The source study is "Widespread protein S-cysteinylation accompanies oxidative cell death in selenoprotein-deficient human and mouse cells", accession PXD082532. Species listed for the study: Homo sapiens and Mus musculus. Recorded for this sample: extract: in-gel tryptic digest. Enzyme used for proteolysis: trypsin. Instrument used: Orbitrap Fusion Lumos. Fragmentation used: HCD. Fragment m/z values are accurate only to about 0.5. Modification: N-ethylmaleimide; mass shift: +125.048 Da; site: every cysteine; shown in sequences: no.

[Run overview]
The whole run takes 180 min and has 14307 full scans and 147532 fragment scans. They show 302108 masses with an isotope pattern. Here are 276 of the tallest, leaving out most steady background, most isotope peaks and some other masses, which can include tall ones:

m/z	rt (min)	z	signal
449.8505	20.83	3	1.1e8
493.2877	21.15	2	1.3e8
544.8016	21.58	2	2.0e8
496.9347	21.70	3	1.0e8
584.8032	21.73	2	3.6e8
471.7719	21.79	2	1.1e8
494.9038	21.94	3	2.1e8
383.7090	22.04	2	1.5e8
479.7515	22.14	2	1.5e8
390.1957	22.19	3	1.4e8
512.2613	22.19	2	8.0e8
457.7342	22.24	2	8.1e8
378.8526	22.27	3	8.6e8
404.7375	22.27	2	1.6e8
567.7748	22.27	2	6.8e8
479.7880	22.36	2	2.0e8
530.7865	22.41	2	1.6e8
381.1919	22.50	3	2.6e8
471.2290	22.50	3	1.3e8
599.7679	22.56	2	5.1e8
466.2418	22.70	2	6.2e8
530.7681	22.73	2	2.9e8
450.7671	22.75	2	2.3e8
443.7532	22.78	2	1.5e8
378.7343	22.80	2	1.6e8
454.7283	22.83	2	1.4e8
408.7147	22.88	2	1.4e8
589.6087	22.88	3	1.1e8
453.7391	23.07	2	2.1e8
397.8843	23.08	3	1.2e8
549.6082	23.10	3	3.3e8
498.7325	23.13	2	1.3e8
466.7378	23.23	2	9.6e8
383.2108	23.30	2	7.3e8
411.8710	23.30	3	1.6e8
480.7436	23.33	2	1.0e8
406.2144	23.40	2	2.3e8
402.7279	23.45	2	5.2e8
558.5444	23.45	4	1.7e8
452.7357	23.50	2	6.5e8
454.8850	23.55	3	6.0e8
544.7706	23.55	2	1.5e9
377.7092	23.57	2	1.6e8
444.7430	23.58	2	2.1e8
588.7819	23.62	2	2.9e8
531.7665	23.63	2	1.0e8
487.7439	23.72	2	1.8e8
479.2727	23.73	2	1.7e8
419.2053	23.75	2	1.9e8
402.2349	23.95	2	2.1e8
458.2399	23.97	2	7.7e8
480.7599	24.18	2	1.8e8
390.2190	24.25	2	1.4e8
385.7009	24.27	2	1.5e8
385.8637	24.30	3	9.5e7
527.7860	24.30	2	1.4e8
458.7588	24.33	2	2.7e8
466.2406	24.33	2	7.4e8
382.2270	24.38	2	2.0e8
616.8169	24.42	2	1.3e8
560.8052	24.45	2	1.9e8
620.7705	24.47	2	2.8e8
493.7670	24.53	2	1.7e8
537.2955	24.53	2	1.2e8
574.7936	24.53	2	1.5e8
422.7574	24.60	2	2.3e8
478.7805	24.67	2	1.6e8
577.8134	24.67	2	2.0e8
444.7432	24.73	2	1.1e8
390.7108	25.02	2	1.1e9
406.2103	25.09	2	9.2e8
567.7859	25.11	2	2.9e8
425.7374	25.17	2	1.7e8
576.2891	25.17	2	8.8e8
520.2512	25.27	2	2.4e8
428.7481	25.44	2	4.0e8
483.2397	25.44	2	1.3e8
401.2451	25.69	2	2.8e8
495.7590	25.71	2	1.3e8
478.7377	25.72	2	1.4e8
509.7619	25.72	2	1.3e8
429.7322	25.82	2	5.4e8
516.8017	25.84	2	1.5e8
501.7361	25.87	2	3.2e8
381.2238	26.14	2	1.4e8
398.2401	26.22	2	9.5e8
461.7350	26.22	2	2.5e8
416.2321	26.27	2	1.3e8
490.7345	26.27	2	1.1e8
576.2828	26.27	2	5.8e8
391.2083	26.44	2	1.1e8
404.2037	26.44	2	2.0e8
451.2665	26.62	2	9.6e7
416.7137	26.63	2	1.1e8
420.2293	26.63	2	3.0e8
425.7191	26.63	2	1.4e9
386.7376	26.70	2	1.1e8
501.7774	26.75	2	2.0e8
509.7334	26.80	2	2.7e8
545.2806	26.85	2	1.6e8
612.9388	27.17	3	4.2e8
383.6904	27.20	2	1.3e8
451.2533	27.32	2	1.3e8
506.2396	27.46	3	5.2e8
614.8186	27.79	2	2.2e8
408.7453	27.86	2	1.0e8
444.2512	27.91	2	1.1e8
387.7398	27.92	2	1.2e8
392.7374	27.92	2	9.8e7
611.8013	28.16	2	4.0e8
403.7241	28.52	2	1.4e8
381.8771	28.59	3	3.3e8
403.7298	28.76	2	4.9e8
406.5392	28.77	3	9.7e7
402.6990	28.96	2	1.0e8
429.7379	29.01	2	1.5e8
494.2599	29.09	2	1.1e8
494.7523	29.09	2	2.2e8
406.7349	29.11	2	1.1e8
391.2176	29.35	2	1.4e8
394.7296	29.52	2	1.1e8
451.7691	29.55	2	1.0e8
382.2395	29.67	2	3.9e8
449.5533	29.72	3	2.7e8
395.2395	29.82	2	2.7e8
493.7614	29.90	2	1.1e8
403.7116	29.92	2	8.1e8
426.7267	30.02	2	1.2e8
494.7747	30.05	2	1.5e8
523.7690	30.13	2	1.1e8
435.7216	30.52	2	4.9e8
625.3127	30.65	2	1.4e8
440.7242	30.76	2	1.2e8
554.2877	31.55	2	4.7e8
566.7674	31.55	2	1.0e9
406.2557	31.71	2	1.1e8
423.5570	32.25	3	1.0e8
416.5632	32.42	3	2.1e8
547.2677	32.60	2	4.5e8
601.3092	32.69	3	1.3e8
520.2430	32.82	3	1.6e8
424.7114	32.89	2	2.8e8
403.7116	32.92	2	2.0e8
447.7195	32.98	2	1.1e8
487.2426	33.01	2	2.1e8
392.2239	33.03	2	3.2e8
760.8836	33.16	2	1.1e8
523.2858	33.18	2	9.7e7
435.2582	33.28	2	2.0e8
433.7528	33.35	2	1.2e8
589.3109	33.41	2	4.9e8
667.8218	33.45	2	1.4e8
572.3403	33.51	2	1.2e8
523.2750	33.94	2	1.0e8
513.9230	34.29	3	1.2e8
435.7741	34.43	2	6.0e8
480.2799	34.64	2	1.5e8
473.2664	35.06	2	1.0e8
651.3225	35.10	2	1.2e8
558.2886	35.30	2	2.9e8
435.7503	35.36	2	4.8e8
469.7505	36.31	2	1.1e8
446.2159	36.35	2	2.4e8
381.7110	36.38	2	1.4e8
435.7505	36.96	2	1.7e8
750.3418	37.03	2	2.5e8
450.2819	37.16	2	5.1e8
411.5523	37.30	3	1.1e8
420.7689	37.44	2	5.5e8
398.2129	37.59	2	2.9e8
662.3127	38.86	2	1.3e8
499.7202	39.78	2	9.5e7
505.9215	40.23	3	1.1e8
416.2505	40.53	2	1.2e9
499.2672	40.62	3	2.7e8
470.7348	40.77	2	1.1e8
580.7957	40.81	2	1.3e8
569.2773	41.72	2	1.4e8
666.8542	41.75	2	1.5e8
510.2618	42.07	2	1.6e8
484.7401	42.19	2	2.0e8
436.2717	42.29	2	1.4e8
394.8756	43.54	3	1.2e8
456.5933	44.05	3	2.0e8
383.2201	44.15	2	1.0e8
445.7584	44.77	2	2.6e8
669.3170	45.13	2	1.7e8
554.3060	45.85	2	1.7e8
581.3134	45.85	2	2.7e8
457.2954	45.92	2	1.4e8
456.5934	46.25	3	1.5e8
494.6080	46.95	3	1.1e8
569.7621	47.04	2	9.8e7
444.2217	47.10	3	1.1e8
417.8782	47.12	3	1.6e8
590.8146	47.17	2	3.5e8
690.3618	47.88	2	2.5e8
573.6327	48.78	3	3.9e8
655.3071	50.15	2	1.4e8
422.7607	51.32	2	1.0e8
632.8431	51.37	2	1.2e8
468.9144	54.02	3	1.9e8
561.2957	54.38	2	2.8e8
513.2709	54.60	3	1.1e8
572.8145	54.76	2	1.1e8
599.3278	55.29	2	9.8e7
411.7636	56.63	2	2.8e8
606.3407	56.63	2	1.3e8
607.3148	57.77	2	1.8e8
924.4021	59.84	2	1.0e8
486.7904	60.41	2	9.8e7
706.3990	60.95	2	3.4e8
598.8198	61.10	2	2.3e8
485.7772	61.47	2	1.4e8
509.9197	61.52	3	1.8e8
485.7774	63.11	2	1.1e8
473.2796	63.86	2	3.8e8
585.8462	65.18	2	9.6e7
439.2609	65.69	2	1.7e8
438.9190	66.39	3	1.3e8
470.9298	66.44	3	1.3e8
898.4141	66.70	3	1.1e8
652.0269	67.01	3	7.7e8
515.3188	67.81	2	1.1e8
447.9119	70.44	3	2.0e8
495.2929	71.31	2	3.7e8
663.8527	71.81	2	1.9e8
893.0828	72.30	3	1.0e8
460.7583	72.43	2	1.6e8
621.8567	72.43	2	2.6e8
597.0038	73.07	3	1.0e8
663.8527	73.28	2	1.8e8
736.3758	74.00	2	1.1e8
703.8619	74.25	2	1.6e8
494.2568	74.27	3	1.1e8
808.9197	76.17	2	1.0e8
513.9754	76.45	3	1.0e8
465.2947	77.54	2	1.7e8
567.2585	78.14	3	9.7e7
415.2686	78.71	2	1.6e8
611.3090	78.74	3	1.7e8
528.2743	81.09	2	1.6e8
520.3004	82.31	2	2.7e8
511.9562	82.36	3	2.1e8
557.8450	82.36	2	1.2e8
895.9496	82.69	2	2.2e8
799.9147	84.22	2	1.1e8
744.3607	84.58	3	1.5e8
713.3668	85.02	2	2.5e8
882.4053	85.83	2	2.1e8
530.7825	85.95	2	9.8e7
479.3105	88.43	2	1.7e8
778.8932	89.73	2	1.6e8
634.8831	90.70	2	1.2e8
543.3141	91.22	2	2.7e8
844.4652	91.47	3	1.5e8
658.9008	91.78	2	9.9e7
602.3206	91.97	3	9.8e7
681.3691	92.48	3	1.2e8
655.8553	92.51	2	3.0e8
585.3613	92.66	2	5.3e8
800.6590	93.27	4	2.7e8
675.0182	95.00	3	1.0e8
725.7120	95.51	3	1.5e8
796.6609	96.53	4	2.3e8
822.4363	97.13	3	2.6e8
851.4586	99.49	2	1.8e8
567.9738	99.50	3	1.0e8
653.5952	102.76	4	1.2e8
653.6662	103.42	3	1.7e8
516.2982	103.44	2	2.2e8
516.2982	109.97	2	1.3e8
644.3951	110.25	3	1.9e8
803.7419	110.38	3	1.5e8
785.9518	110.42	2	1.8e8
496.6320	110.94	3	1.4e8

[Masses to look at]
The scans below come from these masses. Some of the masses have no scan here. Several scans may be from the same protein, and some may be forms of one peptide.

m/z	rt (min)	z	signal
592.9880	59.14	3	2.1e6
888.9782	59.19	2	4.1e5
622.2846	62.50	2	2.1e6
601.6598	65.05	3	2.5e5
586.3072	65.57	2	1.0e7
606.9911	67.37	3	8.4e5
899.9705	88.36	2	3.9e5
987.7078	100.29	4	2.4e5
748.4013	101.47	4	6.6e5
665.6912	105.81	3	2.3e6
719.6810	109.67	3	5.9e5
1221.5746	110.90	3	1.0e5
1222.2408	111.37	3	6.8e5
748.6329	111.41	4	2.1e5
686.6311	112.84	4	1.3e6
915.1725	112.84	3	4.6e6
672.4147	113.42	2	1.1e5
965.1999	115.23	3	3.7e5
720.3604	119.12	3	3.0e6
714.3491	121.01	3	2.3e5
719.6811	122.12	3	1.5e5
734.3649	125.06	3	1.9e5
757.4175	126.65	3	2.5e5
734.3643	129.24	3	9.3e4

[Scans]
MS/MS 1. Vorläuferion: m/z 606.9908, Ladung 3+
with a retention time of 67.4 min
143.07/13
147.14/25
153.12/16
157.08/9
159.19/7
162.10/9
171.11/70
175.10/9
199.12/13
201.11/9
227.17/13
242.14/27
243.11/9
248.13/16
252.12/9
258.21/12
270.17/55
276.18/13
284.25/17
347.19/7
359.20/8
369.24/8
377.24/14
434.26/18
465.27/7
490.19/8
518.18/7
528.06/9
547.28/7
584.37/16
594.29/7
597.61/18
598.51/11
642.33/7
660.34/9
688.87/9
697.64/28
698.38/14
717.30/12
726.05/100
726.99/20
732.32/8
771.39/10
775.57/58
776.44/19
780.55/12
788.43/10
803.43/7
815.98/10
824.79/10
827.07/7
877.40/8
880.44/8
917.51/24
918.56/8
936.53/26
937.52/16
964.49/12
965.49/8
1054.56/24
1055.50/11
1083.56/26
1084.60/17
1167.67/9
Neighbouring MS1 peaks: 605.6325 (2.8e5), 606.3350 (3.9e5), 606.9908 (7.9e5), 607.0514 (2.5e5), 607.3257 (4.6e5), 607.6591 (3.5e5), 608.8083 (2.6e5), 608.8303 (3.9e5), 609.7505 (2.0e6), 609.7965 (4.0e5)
Peptide: [Acetyl]-AGVVGPELHEQLLSAEK (probable)
Source protein: Plectin (PLEC, Q15149, Homo sapiens)
Fragment assignments:
  726.05 y(13)²⁺
  171.11 b(2)
  775.57 y(14)²⁺
  270.17 b(3)
  697.64 y(12)²⁺
  242.14 a(3)
  147.14 y(1)
  1054.56 y(9)
  917.51 y(8)
  434.26 y(4)
  584.37 y(10)²⁺
  153.12 b(2)-H2O
  276.18 y(2)
  143.07 a(2)
  258.21 y(2)-H2O
  1055.50 y(9) M+1
  815.98 y(15)-H2O²⁺
  788.43 y(7)
  660.34 y(6)
  252.12 b(3)-H2O
  528.06 y(9)²⁺
  1167.67 y(10)
  918.56 y(8) M+1
  369.24 b(4)
  465.27 y(12)³⁺
  547.28 y(5)
  347.19 y(3)
  642.33 y(6)-H2O

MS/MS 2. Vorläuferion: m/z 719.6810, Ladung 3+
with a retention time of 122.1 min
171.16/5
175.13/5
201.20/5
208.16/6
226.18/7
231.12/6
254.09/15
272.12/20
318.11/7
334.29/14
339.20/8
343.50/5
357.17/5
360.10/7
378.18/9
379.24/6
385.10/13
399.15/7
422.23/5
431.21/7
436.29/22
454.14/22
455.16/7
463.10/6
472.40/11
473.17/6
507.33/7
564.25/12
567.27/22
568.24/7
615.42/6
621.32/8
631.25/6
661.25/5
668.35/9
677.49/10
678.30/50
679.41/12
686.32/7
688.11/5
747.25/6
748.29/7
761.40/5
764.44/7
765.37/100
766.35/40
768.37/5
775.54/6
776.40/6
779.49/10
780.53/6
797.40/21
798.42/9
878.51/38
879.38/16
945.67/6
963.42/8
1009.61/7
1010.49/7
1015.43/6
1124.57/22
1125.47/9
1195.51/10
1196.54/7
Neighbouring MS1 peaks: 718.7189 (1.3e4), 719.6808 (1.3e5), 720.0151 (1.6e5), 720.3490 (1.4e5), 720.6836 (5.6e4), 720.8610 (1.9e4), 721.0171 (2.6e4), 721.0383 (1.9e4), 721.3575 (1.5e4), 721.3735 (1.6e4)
Peptide: [Acetyl]-AGTLSITEFADMLSGNAGGFR (likely)
Source protein: Plectin (PLEC, Q15149, Homo sapiens), if the peptide is right
Fragment assignments:
  765.37 y(8)
  678.30 y(7)
  766.35 y(8) M+1
  878.51 y(9)
  567.27 b(6)-H2O
  436.29 y(4)
  1124.57 y(11)
  797.40 b(8)-H2O
  272.12 b(3)
  879.38 y(9) M+1
  254.09 b(3)-H2O
  385.10 b(4)
  679.41 y(7) M+1
  1195.51 y(12)
  1125.47 y(11) M+1
  668.35 b(7)-H2O
  798.42 b(8)-H2O M+1
  621.32 y(6)
  1196.54 y(12) M+1
  568.24 b(6)-H2O M+1
  1009.61 y(10)
  686.32 b(7)
  507.33 y(5)
  171.16 b(2)
  175.13 y(1)

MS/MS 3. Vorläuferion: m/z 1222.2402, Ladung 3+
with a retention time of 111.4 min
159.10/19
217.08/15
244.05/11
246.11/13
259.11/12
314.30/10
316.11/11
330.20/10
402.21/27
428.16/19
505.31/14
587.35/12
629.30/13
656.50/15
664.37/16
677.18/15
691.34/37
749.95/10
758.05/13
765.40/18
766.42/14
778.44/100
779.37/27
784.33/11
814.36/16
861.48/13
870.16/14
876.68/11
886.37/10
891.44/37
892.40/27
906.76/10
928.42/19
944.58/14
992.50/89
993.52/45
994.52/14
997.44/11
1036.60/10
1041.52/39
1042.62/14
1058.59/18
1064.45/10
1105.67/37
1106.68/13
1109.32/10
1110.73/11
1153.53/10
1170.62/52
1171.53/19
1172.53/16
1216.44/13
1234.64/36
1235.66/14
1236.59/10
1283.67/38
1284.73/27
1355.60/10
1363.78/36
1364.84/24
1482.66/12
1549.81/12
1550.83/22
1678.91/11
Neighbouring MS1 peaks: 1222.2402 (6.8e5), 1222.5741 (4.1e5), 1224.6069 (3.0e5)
Peptide: GLIDHQTYLELSEQECEWEEITISSSDGVVK as its M+2 isotope (confident)
Source protein: Plectin (PLEC, Q15149, Homo sapiens)
Fragment assignments:
  778.44 y(8)
  992.50 y(10)
  1170.62 b(10)
  993.52 y(10) M+1
  1041.52 b(9)
  1283.67 b(11)
  891.44 y(9)
  691.34 y(7)
  1105.67 y(11)
  1363.78 y(13)
  1234.64 y(12)
  779.37 y(8) M+1
  1284.73 b(11) M+1
  892.40 y(9) M+1
  402.21 y(4)
  1364.84 y(13) M+1
  159.10 immonium W
  928.42 b(8)
  1171.53 b(10) M+1
  765.40 b(7)
  664.37 b(6)
  814.36 b(14)²⁺
  870.16 b(15)-H2O²⁺
  1042.62 b(9) M+1
  1235.66 y(12) M+1
  246.11 y(2)
  1106.68 y(11) M+1
  587.35 y(6)-NH3
  259.11 y(5)²⁺
  1482.66 b(13)-NH3
  1549.81 y(14)
  1678.91 y(15)
  1153.53 b(10)-NH3

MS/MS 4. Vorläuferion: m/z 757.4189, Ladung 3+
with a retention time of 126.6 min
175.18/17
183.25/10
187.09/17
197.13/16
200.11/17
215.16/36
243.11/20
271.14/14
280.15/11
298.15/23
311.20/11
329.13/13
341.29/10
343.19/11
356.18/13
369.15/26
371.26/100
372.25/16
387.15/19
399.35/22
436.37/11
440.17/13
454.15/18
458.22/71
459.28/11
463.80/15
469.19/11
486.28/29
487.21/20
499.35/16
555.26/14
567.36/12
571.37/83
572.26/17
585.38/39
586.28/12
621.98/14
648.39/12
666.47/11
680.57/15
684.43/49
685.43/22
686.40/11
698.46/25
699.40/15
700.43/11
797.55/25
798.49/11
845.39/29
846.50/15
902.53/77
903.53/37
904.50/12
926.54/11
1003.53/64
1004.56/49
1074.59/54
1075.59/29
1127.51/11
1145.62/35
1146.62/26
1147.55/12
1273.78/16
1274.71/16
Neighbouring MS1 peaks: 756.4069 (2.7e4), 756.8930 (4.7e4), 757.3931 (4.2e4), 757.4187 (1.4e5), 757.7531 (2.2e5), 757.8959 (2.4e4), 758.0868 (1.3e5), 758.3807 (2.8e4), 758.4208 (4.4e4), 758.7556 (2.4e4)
Peptide: [Acetyl]-ATTAALLLEAQAATGFLVDPVR (likely)
Source protein: Plectin (PLEC, Q15149, Homo sapiens), if the peptide is right
Fragment assignments:
  371.26 y(3)
  571.37 b(6)
  902.53 y(8)
  458.22 b(5)
  1003.53 y(9)
  1074.59 y(10)
  1004.56 y(9) M+1
  684.43 b(7)
  585.38 y(5)
  903.53 y(8) M+1
  215.16 b(2)
  1145.62 y(11)
  1075.59 y(10) M+1
  486.28 y(4)
  845.39 y(7)
  1146.62 y(11) M+1
  369.15 b(4)-H2O
  797.55 b(8)
  698.46 y(6)
  298.15 b(3)-H2O
  685.43 b(7) M+1
  387.15 b(4)
  572.26 b(6) M+1
  187.09 a(2)
  175.18 y(1)
  1273.78 y(12)
  1274.71 y(12) M+1
  372.25 y(3) M+1
  197.13 b(2)-H2O
  846.50 y(7) M+1
  440.17 b(5)-H2O
  567.36 y(5)-H2O
  586.28 y(5) M+1
  926.54 b(9)
  798.49 b(8) M+1
  459.28 b(5) M+1

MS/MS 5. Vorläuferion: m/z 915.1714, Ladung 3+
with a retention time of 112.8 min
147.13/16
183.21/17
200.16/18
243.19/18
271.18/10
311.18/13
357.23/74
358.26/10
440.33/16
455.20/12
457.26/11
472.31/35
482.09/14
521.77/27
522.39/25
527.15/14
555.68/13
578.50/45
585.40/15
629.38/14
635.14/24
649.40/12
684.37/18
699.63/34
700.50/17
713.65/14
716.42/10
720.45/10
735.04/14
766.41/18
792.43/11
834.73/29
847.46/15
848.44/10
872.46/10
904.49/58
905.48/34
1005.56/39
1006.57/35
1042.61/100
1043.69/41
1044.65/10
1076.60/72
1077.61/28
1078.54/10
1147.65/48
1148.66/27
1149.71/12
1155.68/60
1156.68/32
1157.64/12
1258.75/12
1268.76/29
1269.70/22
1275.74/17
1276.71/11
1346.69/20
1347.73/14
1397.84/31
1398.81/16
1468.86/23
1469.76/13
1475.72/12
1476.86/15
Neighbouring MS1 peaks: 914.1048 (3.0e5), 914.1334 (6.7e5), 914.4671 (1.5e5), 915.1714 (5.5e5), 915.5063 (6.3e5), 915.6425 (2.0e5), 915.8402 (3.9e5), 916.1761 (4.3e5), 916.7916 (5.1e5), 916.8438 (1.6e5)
Peptide: GIIRPGTAFELLEAQAATGYVIDPIK (confident)
Source protein: Plectin (PLEC, Q15149, Homo sapiens)
Fragment assignments:
  1042.61 b(10)
  357.23 y(3)
  1076.60 y(10)
  1155.68 b(11)
  904.49 y(8)
  1147.65 y(11)
  578.50 b(11)²⁺
  1043.69 b(10) M+1
  1005.56 y(9)
  472.31 y(4)
  905.48 y(8) M+1
  699.63 b(13)²⁺
  1156.68 b(11) M+1
  1397.84 b(13)
  1268.76 b(12)
  834.73 b(16)²⁺
  1077.61 y(10) M+1
  1148.66 y(11) M+1
  521.77 b(10)²⁺
  635.14 b(12)²⁺
  1468.86 b(14)
  1269.70 b(12) M+1
  1346.69 y(13)
  243.19 y(2)-NH3
  766.41 b(8)
  684.37 y(6)
  1275.74 y(12)
  147.13 y(1)
  1398.81 b(13) M+1
  440.33 b(4)
  585.40 y(5)
  847.46 y(7)
  735.04 b(14)²⁺
  1347.73 y(13) M+1
  1469.76 b(14) M+1
  1258.75 y(12)-NH3
  1475.72 y(14)
  457.26 b(9)²⁺
  1276.71 y(12) M+1
  358.26 y(3) M+1
  848.44 y(7) M+1

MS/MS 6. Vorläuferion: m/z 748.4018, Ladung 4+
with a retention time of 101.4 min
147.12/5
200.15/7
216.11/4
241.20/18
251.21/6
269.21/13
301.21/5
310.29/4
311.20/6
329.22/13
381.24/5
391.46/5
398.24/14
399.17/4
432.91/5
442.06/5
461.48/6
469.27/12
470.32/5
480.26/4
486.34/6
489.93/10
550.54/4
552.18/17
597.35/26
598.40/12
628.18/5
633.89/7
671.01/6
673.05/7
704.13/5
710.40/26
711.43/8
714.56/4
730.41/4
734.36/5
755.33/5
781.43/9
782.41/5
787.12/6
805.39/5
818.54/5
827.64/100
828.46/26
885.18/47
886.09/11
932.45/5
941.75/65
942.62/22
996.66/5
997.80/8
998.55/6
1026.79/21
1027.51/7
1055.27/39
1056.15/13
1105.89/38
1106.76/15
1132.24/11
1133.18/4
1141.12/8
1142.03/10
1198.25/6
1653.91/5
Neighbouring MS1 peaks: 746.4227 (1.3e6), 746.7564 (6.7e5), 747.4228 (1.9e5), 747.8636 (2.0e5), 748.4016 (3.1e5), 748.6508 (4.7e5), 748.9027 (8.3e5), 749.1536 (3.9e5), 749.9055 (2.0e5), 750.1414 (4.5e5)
Peptide: [Acetyl]-LLEAQIATGGIIDPEESHRLPVEVAYK (likely)
Source protein: Plectin (PLEC, Q15149, Homo sapiens), if the peptide is right
Fragment assignments:
  827.64 y(14)²⁺
  941.75 y(16)²⁺
  885.18 y(15)²⁺
  1055.27 y(19)²⁺
  1105.89 y(20)²⁺
  597.35 b(5)
  710.40 b(6)
  1026.79 y(18)²⁺
  241.20 a(2)
  552.18 y(14)³⁺
  398.24 b(3)
  269.21 b(2)
  469.27 b(4)
  598.40 b(5) M+1
  1132.24 y(21)-H2O²⁺
  1142.03 b(21)²⁺
  781.43 b(7)
  1141.12 y(21)²⁺
  711.43 b(6) M+1
  997.80 y(17)²⁺
  251.21 b(2)-H2O
  996.66 b(10)
  805.39 y(7)
  381.24 y(3)
  147.12 y(1)
  818.54 y(14)-H2O²⁺
  470.32 b(4) M+1
  1653.91 y(14)
  932.45 y(16)-H2O²⁺
  714.56 y(12)²⁺
  480.26 y(4)
  399.17 b(3) M+1
  310.29 y(2)

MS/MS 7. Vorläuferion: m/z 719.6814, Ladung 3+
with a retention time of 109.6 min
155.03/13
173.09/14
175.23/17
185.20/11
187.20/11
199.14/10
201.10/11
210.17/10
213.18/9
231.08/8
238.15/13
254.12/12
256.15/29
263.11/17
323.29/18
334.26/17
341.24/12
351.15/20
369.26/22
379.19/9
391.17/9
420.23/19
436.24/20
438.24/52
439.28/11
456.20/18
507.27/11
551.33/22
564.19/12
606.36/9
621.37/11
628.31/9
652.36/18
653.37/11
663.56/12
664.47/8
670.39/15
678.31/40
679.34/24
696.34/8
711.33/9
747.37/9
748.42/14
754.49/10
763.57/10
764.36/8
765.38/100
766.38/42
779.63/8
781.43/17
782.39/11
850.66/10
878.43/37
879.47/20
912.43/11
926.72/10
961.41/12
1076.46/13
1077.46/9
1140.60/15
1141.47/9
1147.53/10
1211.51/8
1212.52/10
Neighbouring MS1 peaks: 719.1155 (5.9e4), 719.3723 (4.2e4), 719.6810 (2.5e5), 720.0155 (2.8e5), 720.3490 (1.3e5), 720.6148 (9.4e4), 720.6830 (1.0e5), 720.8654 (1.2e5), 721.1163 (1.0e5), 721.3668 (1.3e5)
Peptide: [Delta:H(2)C(2)]-AGTLSITEFADM[Oxidation]LSGNAGGFR (probable)
Source protein: Plectin (PLEC, Q15149, Homo sapiens)
Fragment assignments:
  765.38 y(8)
  438.24 b(5)-H2O
  766.38 y(8) M+1
  678.31 y(7)
  878.43 y(9)
  256.15 b(3)
  369.26 b(4)
  551.33 b(6)-H2O
  879.47 y(9) M+1
  436.24 y(4)
  652.36 b(7)-H2O
  456.20 b(5)
  175.23 y(1)
  781.43 b(8)-H2O
  670.39 b(7)
  1140.60 y(11)
  238.15 b(3)-H2O
  155.03 b(2)
  341.24 a(4)
  254.12 y(5)²⁺
  507.27 y(5)
  621.37 y(6)
  439.28 b(5)-H2O M+1
  782.39 b(8)-H2O M+1
  1141.47 y(11) M+1
  747.37 y(8)-H2O
  606.36 y(12)²⁺
  379.19 y(3)
  1211.51 y(12)

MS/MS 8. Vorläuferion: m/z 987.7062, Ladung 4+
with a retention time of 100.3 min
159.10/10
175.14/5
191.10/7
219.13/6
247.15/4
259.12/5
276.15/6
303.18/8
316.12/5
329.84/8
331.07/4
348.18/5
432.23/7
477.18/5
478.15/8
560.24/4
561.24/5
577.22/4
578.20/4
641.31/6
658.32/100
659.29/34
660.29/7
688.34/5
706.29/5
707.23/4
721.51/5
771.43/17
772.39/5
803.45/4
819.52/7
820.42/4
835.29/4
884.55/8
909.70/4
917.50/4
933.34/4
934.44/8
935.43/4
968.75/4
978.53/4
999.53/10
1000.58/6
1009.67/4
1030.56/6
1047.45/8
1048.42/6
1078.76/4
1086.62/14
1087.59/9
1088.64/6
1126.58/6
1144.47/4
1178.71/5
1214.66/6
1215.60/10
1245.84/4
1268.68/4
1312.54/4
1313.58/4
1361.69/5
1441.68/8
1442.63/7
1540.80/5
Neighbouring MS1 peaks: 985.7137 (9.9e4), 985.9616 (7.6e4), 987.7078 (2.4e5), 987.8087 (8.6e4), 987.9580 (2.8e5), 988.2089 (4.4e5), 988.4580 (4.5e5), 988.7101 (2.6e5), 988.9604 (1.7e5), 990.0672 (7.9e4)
Peptide: AFEETQIDIPGGGSHGGSTMSLWEVM[Oxidation]QSDLIPEEQR (likely); or AFEETQIDIPGGGSHGGSTM[Oxidation]SLWEVMQSDLIPEEQR (unlikely)
Source protein: Plectin (PLEC, Q15149, Homo sapiens)
Fragment assignments for the leading candidate:
  658.32 y(5)
  659.29 y(5) M+1
  771.43 y(6)
  1086.62 y(9)
  999.53 y(8)
  159.10 immonium W
  1087.59 y(9) M+1
  884.55 y(7)
  934.44 b(8)
  303.18 y(2)
  1047.45 b(9)
  329.84 y(5)²⁺
  819.52 b(7)
  432.23 y(3)
  191.10 a(2)
  1126.58 b(10)-H2O
  1214.66 y(10)
  219.13 b(2)
  1048.42 b(9) M+1
  1000.58 y(8) M+1
  641.31 y(5)-NH3
  772.39 y(6) M+1
  348.18 b(3)
  477.18 b(4)
  175.14 y(1)
  561.24 y(4)
  1361.69 y(11)
  706.29 b(6)
  688.34 b(6)-H2O
  560.24 b(5)-H2O
  820.42 b(7) M+1
  935.43 b(8) M+1
  1144.47 b(10)
  917.50 b(8)-NH3

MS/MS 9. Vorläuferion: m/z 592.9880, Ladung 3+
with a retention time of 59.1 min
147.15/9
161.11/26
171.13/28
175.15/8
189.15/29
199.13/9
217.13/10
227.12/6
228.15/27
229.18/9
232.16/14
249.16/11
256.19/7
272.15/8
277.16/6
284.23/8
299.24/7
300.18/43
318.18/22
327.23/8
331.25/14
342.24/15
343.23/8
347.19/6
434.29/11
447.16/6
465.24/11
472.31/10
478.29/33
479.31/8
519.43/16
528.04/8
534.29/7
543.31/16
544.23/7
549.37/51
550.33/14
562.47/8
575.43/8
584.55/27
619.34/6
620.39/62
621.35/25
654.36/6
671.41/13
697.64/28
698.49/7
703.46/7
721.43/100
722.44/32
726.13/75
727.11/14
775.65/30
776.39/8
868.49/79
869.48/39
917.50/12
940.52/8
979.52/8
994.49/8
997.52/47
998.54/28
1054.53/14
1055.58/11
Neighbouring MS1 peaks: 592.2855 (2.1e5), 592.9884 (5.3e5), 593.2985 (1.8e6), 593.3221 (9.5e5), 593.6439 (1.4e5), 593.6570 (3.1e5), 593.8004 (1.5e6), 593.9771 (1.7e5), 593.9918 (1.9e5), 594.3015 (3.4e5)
Relative to scan 1, the neutral mass is about 42.01 Da lighter. The peaks in common include that scan's y(4), y(8), y(9), y(9)²⁺, y(10)²⁺, y(12)²⁺, y(13)²⁺ and y(14)²⁺. Moved by the same mass: scan 1's b(3) to 228.15, b(4) to 327.23.
Peptide: AGVVGPELHEQLLSAEK (confident)
Source protein: Plectin (PLEC, Q15149, Homo sapiens)
Fragment assignments:
  726.13 y(13)²⁺
  775.65 y(14)²⁺
  697.64 y(12)²⁺
  584.55 y(10)²⁺
  228.15 b(3)
  1054.53 y(9)
  917.50 y(8)
  434.29 y(4)
  1055.58 y(9) M+1
  147.15 y(1)
  575.43 y(10)-H2O²⁺
  327.23 b(4)
  528.04 y(9)²⁺
  299.24 a(4)
  347.19 y(3)

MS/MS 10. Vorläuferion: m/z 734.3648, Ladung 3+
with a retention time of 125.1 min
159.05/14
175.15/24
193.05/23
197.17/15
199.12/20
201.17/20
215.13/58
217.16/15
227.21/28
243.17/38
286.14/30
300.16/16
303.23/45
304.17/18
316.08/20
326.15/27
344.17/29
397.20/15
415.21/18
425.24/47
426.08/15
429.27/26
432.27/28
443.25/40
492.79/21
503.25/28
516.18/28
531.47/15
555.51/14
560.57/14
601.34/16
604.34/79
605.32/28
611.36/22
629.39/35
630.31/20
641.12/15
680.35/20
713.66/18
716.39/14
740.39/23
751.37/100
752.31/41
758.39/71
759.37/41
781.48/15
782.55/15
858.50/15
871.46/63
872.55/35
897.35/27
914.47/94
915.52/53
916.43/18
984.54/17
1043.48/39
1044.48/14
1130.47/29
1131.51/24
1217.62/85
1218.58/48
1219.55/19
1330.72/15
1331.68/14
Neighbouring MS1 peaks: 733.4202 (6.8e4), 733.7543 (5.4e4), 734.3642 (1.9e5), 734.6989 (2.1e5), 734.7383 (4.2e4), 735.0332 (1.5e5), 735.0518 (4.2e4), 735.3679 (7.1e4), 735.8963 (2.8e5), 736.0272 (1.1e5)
Peptide: [Acetyl]-TVTVWELISSEYFTAEQR (probable)
Source protein: Plectin (PLEC, Q15149, Homo sapiens)
Fragment assignments:
  751.37 y(6)
  914.47 y(7)
  1217.62 y(10)
  604.34 y(5)
  758.39 b(6)
  871.46 b(7)
  215.13 a(2)
  915.52 y(7) M+1
  1218.58 y(10) M+1
  425.24 b(4)-H2O
  303.23 y(2)
  752.31 y(6) M+1
  759.37 b(6) M+1
  443.25 b(4)
  1043.48 y(8)
  243.17 b(2)
  629.39 b(5)
  872.55 b(7) M+1
  286.14 y(2)-NH3
  344.17 b(3)
  1130.47 y(9)
  503.25 y(4)
  432.27 y(3)
  605.32 y(5) M+1
  326.15 b(3)-H2O
  175.15 y(1)
  1131.51 y(9) M+1
  740.39 b(6)-H2O
  611.36 b(5)-H2O
  415.21 y(3)-NH3 or a(4)
  984.54 b(8)
  601.34 a(5)
  426.08 b(4)-H2O M+1
  1330.72 y(11)
  159.05 immonium W
  1044.48 y(8) M+1
  1331.68 y(11) M+1

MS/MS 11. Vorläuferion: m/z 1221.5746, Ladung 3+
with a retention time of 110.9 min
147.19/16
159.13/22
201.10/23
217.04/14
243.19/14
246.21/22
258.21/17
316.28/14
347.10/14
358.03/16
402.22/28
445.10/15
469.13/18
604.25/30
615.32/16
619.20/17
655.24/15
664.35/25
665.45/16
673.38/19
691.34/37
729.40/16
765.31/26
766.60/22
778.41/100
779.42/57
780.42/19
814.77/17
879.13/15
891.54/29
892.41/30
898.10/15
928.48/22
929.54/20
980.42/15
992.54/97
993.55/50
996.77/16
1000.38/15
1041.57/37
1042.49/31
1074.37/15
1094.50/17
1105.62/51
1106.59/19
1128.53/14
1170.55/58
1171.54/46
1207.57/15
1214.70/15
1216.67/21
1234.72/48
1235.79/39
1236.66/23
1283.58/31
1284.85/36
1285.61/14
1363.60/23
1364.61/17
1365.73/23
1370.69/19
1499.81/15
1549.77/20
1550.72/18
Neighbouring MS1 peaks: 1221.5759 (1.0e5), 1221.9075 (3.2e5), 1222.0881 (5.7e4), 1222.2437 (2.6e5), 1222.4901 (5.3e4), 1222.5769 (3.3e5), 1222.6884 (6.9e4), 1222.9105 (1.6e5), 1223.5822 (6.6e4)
Peptide: GLIDHQTYLELSEQECEWEEITISSSDGVVK (confident)
Source protein: Plectin (PLEC, Q15149, Homo sapiens)
Fragment assignments:
  778.41 y(8)
  992.54 y(10)
  1170.55 b(10)
  779.42 y(8) M+1
  1105.62 y(11)
  993.55 y(10) M+1
  1234.72 y(12)
  1171.54 b(10) M+1
  1235.79 y(12) M+1
  691.34 y(7)
  1041.57 b(9)
  1042.49 b(9) M+1
  1283.58 b(11)
  604.25 y(6)
  891.54 y(9)
  402.22 y(4)
  765.31 b(7)
  664.35 b(6)
  1363.60 y(13)
  159.13 immonium W
  928.48 b(8)
  246.21 y(2)
  1216.67 y(12)-H2O
  1549.77 y(14)
  673.38 y(7)-H2O
  1106.59 y(11) M+1
  1370.69 b(12)
  1550.72 y(14) M+1
  1364.61 y(13) M+1
  147.19 y(1)
  879.13 b(15)²⁺
  1499.81 b(13)

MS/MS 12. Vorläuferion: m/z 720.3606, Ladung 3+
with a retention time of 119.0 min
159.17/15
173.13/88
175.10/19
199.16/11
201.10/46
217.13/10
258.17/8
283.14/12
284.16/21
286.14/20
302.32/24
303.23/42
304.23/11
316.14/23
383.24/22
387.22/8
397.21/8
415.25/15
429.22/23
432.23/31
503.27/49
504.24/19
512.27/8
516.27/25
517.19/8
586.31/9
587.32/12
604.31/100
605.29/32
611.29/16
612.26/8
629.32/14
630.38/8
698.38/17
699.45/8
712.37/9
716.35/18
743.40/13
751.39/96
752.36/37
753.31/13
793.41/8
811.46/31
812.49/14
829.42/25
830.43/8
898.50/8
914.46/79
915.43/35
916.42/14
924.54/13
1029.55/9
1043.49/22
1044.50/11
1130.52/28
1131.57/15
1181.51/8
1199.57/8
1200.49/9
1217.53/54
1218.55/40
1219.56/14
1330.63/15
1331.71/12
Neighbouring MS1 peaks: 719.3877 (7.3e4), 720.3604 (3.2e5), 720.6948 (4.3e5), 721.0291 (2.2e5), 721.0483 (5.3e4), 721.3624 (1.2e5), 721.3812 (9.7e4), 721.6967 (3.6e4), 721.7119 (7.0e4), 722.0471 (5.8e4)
Compared with scan 10, the neutral mass is about 42.01 Da lighter. The peaks in common include that scan's y(4), y(5), y(6), y(7), y(8), y(9), y(10) and y(11). Moved by the same mass: scan 10's b(2) to 201.10, b(3) to 302.32, b(5) to 587.32, b(6) to 716.35, b(7) to 829.42.
Peptide: TVTVWELISSEYFTAEQR (confident)
Source protein: Plectin (PLEC, Q15149, Homo sapiens)
Fragment assignments:
  604.31 y(5)
  751.39 y(6)
  173.13 a(2)
  914.46 y(7)
  1217.53 y(10)
  503.27 y(4)
  201.10 b(2)
  303.23 y(2)
  1218.55 y(10) M+1
  752.36 y(6) M+1
  915.43 y(7) M+1
  605.29 y(5) M+1
  811.46 b(7)-H2O
  432.23 y(3)
  1130.52 y(9)
  829.42 b(7)
  302.32 b(3)
  1043.49 y(8)
  383.24 b(4)-H2O
  284.16 b(3)-H2O
  286.14 y(2)-NH3
  175.10 y(1)
  504.24 y(4) M+1
  716.35 b(6)
  698.38 b(6)-H2O
  415.25 y(3)-NH3 or b(7)²⁺
  159.17 immonium W
  1330.63 y(11)
  1131.57 y(9) M+1
  812.49 b(7)-H2O M+1
  924.54 b(8)-H2O
  1331.71 y(11) M+1
  587.32 b(5)
  1044.50 y(8) M+1
  1200.49 y(10)-NH3
  586.31 y(5)-H2O
  1029.55 b(9) or y(17)²⁺
  1199.57 y(10)-H2O
  830.43 b(7) M+1
  699.45 b(6)-H2O M+1

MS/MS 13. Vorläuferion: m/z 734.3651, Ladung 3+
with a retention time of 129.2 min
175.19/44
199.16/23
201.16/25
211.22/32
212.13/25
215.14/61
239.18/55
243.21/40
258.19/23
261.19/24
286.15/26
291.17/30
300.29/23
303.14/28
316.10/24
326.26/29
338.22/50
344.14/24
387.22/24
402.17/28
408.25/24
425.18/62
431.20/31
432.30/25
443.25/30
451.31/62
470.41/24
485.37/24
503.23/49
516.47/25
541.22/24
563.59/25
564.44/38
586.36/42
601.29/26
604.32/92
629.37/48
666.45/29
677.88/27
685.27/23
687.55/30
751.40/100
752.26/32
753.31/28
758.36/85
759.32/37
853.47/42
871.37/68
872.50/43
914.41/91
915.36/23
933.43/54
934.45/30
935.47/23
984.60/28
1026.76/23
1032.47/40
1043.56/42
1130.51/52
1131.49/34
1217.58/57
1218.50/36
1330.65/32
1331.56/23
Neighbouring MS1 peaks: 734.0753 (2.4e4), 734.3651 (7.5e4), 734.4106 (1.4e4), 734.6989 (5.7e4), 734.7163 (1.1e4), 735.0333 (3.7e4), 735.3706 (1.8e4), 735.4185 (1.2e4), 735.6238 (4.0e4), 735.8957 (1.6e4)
Same precursor as scan 10, but 4 min later. Shared peaks include that scan's y(4), y(5), y(6), y(7), y(8), y(9), y(10) and y(11).
Peptide: [Acetyl]-TVTVWELISSEYFTAEQR (likely)
Source protein: Plectin (PLEC, Q15149, Homo sapiens), if the peptide is right
Fragment assignments:
  751.40 y(6)
  604.32 y(5)
  914.41 y(7)
  758.36 b(6)
  215.14 a(2)
  1217.58 y(10)
  1130.51 y(9)
  503.23 y(4)
  629.37 b(5)
  175.19 y(1)
  1043.56 y(8)
  853.47 b(7)-H2O
  243.21 b(2)
  759.32 b(6) M+1
  1218.50 y(10) M+1
  1131.49 y(9) M+1
  752.26 y(6) M+1
  1330.65 y(11)
  443.25 b(4)
  326.26 b(3)-H2O
  303.14 y(2)
  984.60 b(8)
  286.15 y(2)-NH3
  344.14 b(3)
  1331.56 y(11) M+1
  915.36 y(7) M+1

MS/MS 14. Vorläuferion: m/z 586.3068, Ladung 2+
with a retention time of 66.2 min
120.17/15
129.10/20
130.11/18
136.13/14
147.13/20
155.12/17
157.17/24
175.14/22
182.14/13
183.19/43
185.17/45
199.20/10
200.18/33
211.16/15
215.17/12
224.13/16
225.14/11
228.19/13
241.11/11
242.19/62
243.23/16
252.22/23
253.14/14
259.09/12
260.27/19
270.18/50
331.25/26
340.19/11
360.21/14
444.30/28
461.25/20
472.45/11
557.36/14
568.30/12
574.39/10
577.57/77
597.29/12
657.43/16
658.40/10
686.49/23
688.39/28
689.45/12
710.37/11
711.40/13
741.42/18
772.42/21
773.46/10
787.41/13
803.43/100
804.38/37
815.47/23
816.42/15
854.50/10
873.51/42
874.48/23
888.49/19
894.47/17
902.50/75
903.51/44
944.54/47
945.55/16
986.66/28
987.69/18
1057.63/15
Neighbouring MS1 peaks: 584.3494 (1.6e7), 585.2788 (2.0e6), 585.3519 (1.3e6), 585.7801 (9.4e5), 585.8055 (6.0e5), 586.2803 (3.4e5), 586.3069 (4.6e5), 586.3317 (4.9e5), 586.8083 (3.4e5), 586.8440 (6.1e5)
Peptide: [Acetyl]-NLVDNITGQR (likely)
Source protein: Plectin (PLEC, Q15149, Homo sapiens), if the peptide is right
Fragment assignments:
  803.43 y(7)
  577.57 parent-H2O²⁺
  902.50 y(8)
  242.19 a(2)
  270.18 b(2)
  903.51 y(8) M+1
  804.38 y(7) M+1
  688.39 y(6)
  444.30 y(4)-NH3
  157.17 b(1) or y(1)-H2O
  252.22 b(2)-H2O
  175.14 y(1)
  461.25 y(4)
  129.10 a(1)
  557.36 y(5)-NH3
  360.21 y(3)
  711.40 b(6)
  689.45 y(6) M+1
  574.39 y(5)

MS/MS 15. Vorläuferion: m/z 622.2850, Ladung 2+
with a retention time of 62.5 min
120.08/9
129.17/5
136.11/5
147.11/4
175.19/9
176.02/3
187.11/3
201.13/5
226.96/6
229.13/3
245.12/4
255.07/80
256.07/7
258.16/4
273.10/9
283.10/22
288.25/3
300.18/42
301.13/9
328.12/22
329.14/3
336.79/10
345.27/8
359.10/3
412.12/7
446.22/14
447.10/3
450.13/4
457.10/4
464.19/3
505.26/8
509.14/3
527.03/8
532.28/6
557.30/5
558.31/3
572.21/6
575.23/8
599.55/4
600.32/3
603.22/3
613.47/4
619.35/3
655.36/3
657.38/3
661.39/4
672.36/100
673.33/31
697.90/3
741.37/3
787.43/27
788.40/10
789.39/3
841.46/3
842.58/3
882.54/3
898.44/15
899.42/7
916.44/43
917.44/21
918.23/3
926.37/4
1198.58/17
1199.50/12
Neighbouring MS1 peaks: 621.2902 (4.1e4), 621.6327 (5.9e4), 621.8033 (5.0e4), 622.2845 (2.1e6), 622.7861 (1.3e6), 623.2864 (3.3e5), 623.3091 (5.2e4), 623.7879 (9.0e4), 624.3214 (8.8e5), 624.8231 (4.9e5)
Peptide: CVEDPETGLR (confident)
Source protein: Plectin (PLEC, Q15149, Homo sapiens)
Fragment assignments:
  672.36 y(6)
  916.44 y(8)
  300.18 a(2)
  673.33 y(6) M+1
  787.43 y(7)
  328.12 b(2)
  917.44 y(8) M+1
  898.44 y(8)-H2O
  446.22 y(4)
  788.40 y(7) M+1
  336.79 y(6)²⁺
  175.19 y(1)
  345.27 y(3)
  575.23 y(5)
  572.21 b(4)
  557.30 y(5)-H2O
  201.13 a(1)
  457.10 b(3)
  613.47 parent-H2O²⁺
  447.10 y(4) M+1
  655.36 y(6)-NH3
  288.25 y(2)

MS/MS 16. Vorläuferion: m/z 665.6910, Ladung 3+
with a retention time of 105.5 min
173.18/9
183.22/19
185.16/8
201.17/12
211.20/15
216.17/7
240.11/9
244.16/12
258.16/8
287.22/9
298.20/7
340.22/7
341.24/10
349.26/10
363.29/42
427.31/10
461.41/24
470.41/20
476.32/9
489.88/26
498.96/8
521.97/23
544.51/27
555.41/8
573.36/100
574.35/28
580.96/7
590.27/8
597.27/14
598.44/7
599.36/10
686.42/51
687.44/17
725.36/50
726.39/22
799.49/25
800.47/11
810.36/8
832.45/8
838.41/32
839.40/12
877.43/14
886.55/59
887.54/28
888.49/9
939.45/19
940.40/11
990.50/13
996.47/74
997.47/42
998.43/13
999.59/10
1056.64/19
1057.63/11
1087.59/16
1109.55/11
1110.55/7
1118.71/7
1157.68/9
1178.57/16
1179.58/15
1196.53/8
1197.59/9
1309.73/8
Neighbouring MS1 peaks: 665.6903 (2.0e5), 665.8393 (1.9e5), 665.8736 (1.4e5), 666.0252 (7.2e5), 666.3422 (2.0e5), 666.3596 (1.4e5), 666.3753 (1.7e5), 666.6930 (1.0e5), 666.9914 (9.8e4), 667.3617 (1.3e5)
Peptide: CRPDQLTGLSLLPLSEK (confident)
Source protein: Plectin (PLEC, Q15149, Homo sapiens)
Fragment assignments:
  573.36 y(5)
  996.47 b(8)
  886.55 y(8)
  686.42 y(6)
  725.36 b(5)
  363.29 y(3)
  997.47 b(8) M+1
  838.41 b(6)
  574.35 y(5) M+1
  887.54 y(8) M+1
  489.88 b(8)-H2O²⁺
  799.49 y(7)
  726.39 b(5) M+1
  470.41 b(7)²⁺
  1056.64 y(10)
  939.45 b(7)
  687.44 y(6) M+1
  1178.57 b(10)-H2O
  1179.58 b(10)-H2O M+1
  597.27 b(4)
  201.17 a(1)
  839.40 b(6) M+1
  800.47 y(7) M+1
  1109.55 b(9)
  940.40 b(7) M+1
  1057.63 y(10) M+1
  476.32 y(4)
  1157.68 y(11)
  287.22 y(5)²⁺
  498.96 b(8)²⁺
  555.41 b(9)²⁺ or y(5)-H2O
  1309.73 b(11)
  810.36 a(6)
  1196.53 b(10)
  258.16 y(2)-H2O
  1110.55 b(9) M+1
  598.44 b(4) M+1

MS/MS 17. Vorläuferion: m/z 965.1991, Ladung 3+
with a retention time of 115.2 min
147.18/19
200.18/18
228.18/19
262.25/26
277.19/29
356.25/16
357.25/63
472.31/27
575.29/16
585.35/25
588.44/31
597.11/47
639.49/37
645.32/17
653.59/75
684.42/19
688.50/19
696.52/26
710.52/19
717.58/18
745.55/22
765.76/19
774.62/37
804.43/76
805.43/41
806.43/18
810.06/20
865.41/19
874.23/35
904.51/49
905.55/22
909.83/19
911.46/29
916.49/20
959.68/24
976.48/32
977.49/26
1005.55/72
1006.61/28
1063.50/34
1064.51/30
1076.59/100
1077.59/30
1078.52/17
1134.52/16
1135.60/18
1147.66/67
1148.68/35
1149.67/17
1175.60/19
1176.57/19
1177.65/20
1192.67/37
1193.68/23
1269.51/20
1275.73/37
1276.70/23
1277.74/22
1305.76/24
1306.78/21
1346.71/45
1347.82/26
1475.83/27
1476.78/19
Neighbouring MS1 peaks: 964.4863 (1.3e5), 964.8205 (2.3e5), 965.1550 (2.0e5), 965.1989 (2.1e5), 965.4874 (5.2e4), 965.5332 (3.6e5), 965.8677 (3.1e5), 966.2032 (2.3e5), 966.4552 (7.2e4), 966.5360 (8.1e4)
Peptide: unidentified

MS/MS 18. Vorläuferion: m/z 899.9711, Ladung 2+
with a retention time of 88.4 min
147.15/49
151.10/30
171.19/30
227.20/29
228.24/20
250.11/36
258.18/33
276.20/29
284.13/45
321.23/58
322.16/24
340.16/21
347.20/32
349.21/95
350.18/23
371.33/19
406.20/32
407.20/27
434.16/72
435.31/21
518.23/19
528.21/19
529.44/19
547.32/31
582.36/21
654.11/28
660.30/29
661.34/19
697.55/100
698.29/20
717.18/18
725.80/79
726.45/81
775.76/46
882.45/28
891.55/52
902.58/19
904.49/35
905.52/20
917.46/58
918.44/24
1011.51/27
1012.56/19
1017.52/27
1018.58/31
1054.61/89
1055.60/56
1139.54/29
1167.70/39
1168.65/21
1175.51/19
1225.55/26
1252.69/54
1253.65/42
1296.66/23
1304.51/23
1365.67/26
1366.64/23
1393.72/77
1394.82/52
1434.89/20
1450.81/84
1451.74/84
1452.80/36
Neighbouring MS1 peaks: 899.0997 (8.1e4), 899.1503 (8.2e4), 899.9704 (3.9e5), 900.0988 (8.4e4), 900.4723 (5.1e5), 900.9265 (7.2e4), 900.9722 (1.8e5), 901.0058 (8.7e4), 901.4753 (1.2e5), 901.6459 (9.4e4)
Peptide: unassigned

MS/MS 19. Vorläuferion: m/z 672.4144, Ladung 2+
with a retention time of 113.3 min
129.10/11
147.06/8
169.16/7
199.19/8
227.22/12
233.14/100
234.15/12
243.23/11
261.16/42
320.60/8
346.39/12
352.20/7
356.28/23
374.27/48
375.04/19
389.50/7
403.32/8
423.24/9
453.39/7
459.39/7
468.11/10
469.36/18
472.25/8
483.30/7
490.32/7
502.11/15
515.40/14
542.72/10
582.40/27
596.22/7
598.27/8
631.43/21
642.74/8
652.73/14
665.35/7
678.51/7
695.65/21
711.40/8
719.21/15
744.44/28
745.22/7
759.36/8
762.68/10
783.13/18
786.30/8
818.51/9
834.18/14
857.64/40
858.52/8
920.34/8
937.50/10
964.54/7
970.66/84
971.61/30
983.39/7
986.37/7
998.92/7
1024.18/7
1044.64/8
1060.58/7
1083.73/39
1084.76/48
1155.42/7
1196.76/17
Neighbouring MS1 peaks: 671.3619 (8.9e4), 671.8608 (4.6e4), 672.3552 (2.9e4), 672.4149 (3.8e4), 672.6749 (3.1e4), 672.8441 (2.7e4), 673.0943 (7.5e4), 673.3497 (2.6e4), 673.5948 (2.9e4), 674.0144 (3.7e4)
Peptide: M[Oxidation]IIIIIEIIEK (confident)
Source protein: Plectin (PLEC, Q15149, Homo sapiens)
Fragment assignments:
  233.14 a(2)
  970.66 y(8)
  374.27 b(3)
  261.16 b(2)
  857.64 y(7)
  1083.73 y(9)
  971.61 y(8) M+1
  744.44 y(6)
  582.40 b(5)-H2O
  356.28 b(3)-H2O
  631.43 y(5)
  469.36 b(4)-H2O
  1196.76 y(10)
  346.39 a(3)
  129.10 y(1)-H2O
  243.23 b(2)-H2O
  542.72 y(9)²⁺
  858.52 y(7) M+1
  147.06 y(1)
  459.39 a(4)

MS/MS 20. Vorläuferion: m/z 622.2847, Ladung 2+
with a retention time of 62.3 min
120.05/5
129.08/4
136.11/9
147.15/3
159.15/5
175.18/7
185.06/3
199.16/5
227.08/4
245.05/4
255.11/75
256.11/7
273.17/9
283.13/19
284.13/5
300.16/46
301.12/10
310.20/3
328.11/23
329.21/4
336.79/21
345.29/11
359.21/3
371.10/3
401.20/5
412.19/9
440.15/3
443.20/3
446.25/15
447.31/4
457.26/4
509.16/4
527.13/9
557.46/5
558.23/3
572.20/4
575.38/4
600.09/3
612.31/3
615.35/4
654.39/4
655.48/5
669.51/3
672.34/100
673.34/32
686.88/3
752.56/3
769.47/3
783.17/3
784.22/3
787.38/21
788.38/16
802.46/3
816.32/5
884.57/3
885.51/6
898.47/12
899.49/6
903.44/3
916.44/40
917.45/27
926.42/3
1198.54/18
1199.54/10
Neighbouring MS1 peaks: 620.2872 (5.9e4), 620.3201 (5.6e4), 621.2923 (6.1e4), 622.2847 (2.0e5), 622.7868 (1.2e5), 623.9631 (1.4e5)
The same precursor as scan 15 and at about the same time. The peaks in common include scan 15's y(1), y(3), y(4), y(5), y(6), y(6)²⁺, y(7) and y(8).
Peptide: CVEDPETGLR (confident)
Source protein: Plectin (PLEC, Q15149, Homo sapiens)
Fragment assignments:
  672.34 y(6)
  300.16 a(2)
  916.44 y(8)
  673.34 y(6) M+1
  917.45 y(8) M+1
  328.11 b(2)
  336.79 y(6)²⁺
  787.38 y(7)
  446.25 y(4)
  898.47 y(8)-H2O
  345.29 y(3)
  175.18 y(1)
  447.31 y(4) M+1
  457.26 b(3)
  575.38 y(5)
  654.39 y(6)-H2O
  572.20 b(4)
  310.20 b(2)-H2O
  440.15 b(3)-NH3
  769.47 y(7)-H2O

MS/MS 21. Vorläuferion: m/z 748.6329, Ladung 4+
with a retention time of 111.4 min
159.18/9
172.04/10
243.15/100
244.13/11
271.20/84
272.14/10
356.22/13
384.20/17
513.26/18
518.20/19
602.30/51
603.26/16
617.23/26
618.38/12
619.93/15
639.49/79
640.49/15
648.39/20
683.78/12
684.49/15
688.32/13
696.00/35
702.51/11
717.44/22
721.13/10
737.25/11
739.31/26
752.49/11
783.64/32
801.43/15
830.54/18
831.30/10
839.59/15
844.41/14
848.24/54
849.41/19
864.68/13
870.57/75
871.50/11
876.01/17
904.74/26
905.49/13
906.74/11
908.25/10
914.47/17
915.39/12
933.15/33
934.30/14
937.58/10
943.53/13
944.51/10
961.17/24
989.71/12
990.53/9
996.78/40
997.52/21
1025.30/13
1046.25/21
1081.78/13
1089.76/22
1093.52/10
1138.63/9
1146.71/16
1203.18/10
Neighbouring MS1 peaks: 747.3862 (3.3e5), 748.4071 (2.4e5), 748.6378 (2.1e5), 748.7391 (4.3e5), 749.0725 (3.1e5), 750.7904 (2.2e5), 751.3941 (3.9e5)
Peptide: [Acetyl]-DLLPSDM[Oxidation]AVALLEAQAGTGHIIDPATSAR (likely)
Source protein: Plectin (PLEC, Q15149, Homo sapiens), if the peptide is right
Fragment assignments:
  243.15 a(2)
  271.20 b(2)
  870.57 y(26)³⁺
  848.24 y(17)²⁺
  602.30 y(6)
  996.78 y(20)²⁺
  783.64 y(16)²⁺
  904.74 y(18)²⁺
  961.17 y(19)²⁺
  717.44 y(7)
  1046.25 y(21)²⁺
  648.39 y(13)²⁺
  830.54 y(8)
  384.20 b(3)
  603.26 y(6) M+1
  619.93 y(12)²⁺
  1081.78 y(22)²⁺ or b(21)²⁺
  943.53 y(9)
  1025.30 b(20)²⁺
  356.22 a(3)
  944.51 y(9) M+1

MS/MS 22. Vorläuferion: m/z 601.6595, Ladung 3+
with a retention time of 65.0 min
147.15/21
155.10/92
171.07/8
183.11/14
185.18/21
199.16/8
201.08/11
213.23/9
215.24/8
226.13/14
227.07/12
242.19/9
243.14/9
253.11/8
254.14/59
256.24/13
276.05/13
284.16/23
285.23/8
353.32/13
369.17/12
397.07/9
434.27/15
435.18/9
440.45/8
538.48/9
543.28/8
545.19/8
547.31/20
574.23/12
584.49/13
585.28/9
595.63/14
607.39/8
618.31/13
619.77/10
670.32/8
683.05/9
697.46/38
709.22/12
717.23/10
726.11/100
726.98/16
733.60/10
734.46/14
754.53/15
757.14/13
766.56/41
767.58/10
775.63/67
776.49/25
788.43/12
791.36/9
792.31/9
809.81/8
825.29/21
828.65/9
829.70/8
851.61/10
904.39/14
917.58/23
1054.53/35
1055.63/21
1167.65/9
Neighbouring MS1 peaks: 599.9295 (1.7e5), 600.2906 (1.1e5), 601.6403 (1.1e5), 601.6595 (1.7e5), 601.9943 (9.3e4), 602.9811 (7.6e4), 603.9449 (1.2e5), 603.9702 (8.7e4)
Against scan 9, this peptide measures about 26.01 Da heavier. The peaks in common include that scan's y(1), y(4), y(8), y(9), y(10)²⁺, y(12)²⁺, y(13)²⁺ and y(14)²⁺. Moved by the same mass: that scan's b(3) to 254.14, b(4) to 353.32.
Peptide: [Delta:H(2)C(2)]-AGVVGPELHEQLLSAEK (probable)
Source protein: Plectin (PLEC, Q15149, Homo sapiens)
Fragment assignments:
  726.11 y(13)²⁺
  155.10 b(2)
  775.63 y(14)²⁺
  254.14 b(3)
  766.56 y(14)-H2O²⁺
  697.46 y(12)²⁺
  1054.53 y(9)
  917.58 y(8)
  1055.63 y(9) M+1
  825.29 y(15)²⁺
  147.15 y(1)
  547.31 y(5)
  434.27 y(4)
  226.13 a(3)
  595.63 parent-H2O³⁺
  584.49 y(10)²⁺
  276.05 y(2)
  353.32 b(4)
  618.31 b(7)-H2O
  788.43 y(7)
  1167.65 y(10)

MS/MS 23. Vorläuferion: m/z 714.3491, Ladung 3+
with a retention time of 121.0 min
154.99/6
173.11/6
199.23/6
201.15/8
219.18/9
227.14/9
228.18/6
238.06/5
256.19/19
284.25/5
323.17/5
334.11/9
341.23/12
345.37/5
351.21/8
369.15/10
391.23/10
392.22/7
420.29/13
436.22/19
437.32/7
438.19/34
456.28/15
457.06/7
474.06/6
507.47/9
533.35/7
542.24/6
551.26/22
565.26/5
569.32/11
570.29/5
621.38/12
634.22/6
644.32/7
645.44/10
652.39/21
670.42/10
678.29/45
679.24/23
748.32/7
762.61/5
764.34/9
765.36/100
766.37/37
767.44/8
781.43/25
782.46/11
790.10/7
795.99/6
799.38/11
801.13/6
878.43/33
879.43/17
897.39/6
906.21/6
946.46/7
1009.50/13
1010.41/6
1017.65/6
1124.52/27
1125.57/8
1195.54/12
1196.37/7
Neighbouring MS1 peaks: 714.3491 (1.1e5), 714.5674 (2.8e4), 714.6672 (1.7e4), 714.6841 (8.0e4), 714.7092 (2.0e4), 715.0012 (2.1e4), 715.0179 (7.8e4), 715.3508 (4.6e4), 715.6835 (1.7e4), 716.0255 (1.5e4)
Against scan 7, this peptide measures about 16.00 Da lighter. The peaks in common include that scan's b(4), b(5), b(7), y(4), y(6), y(7), y(8) and y(9). Shifted by that mass: that scan's y(11) to 1124.52, y(12) to 1195.54.
Peptide: [Delta:H(2)C(2)]-AGTLSITEFADMLSGNAGGFR (likely)
Source protein: Plectin (PLEC, Q15149, Homo sapiens), if the peptide is right
Fragment assignments:
  765.36 y(8)
  678.29 y(7)
  766.37 y(8) M+1
  438.19 b(5)-H2O
  878.43 y(9)
  1124.52 y(11)
  781.43 b(8)-H2O
  679.24 y(7) M+1
  551.26 b(6)-H2O
  652.39 b(7)-H2O
  256.19 b(3)
  436.22 y(4)
  879.43 y(9) M+1
  456.28 b(5)
  1009.50 y(10)
  621.38 y(6)
  341.23 a(4)
  1195.54 y(12)
  799.38 b(8)
  569.32 b(6)
  782.46 b(8)-H2O M+1
  670.42 b(7)
  369.15 b(4)
  351.21 b(4)-H2O
  1125.57 y(11) M+1
  437.32 y(4) M+1
  946.46 b(9)
  748.32 y(8)-NH3
  1196.37 y(12) M+1
  1017.65 b(10)
  1010.41 y(10) M+1
  154.99 b(2)
  238.06 b(3)-H2O
  570.29 b(6) M+1

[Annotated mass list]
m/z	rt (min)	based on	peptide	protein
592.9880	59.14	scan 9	AGVVGPELHEQLLSAEK	PLEC
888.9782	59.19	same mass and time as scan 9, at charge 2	AGVVGPELHEQLLSAEK	PLEC
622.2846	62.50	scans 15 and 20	CVEDPETGLR	PLEC
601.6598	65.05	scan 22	[Delta:H(2)C(2)]-AGVVGPELHEQLLSAEK	PLEC
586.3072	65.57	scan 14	[Acetyl]-NLVDNITGQR (uncertain)	PLEC, if the peptide is right
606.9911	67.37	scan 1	[Acetyl]-AGVVGPELHEQLLSAEK	PLEC
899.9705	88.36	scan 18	unknown	-
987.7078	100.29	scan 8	AFEETQIDIPGGGSHGGSTMSLWEVM[Oxidation]QSDLIPEEQR (site uncertain)	PLEC
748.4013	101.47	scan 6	[Acetyl]-LLEAQIATGGIIDPEESHRLPVEVAYK (uncertain)	PLEC, if the peptide is right
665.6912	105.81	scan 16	CRPDQLTGLSLLPLSEK	PLEC
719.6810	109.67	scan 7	[Delta:H(2)C(2)]-AGTLSITEFADM[Oxidation]LSGNAGGFR	PLEC
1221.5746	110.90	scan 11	GLIDHQTYLELSEQECEWEEITISSSDGVVK	PLEC
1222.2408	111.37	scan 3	GLIDHQTYLELSEQECEWEEITISSSDGVVK as its M+2 isotope	PLEC
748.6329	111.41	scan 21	[Acetyl]-DLLPSDM[Oxidation]AVALLEAQAGTGHIIDPATSAR (uncertain)	PLEC, if the peptide is right
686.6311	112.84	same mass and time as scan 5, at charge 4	GIIRPGTAFELLEAQAATGYVIDPIK	PLEC
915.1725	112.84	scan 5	GIIRPGTAFELLEAQAATGYVIDPIK	PLEC
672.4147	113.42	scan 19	M[Oxidation]IIIIIEIIEK	PLEC
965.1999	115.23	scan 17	unknown	-
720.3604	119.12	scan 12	TVTVWELISSEYFTAEQR	PLEC
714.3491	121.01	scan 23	[Delta:H(2)C(2)]-AGTLSITEFADMLSGNAGGFR (uncertain)	PLEC, if the peptide is right
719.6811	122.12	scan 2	[Acetyl]-AGTLSITEFADMLSGNAGGFR (uncertain)	PLEC, if the peptide is right
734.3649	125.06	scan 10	[Acetyl]-TVTVWELISSEYFTAEQR	PLEC
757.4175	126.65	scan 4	[Acetyl]-ATTAALLLEAQAATGFLVDPVR (uncertain)	PLEC, if the peptide is right
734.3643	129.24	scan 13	[Acetyl]-TVTVWELISSEYFTAEQR (uncertain)	PLEC, if the peptide is right

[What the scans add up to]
- Scans 1, 3, 5, 7, 8, 9, 10, 11, 12, 15, 16, 19, 20 and 22: 9 peptides of Plectin (PLEC, Q15149, Homo sapiens). These scans cover residues 3336-3352, 3387-3404, 3552-3568, 3667-3676, 3703-3738, 3755-3765, 4093-4118, 4298-4328 and 4361-4381 of its 4684 residues. Scans 2, 4, 6, 13, 14, 21 and 23 may belong here too.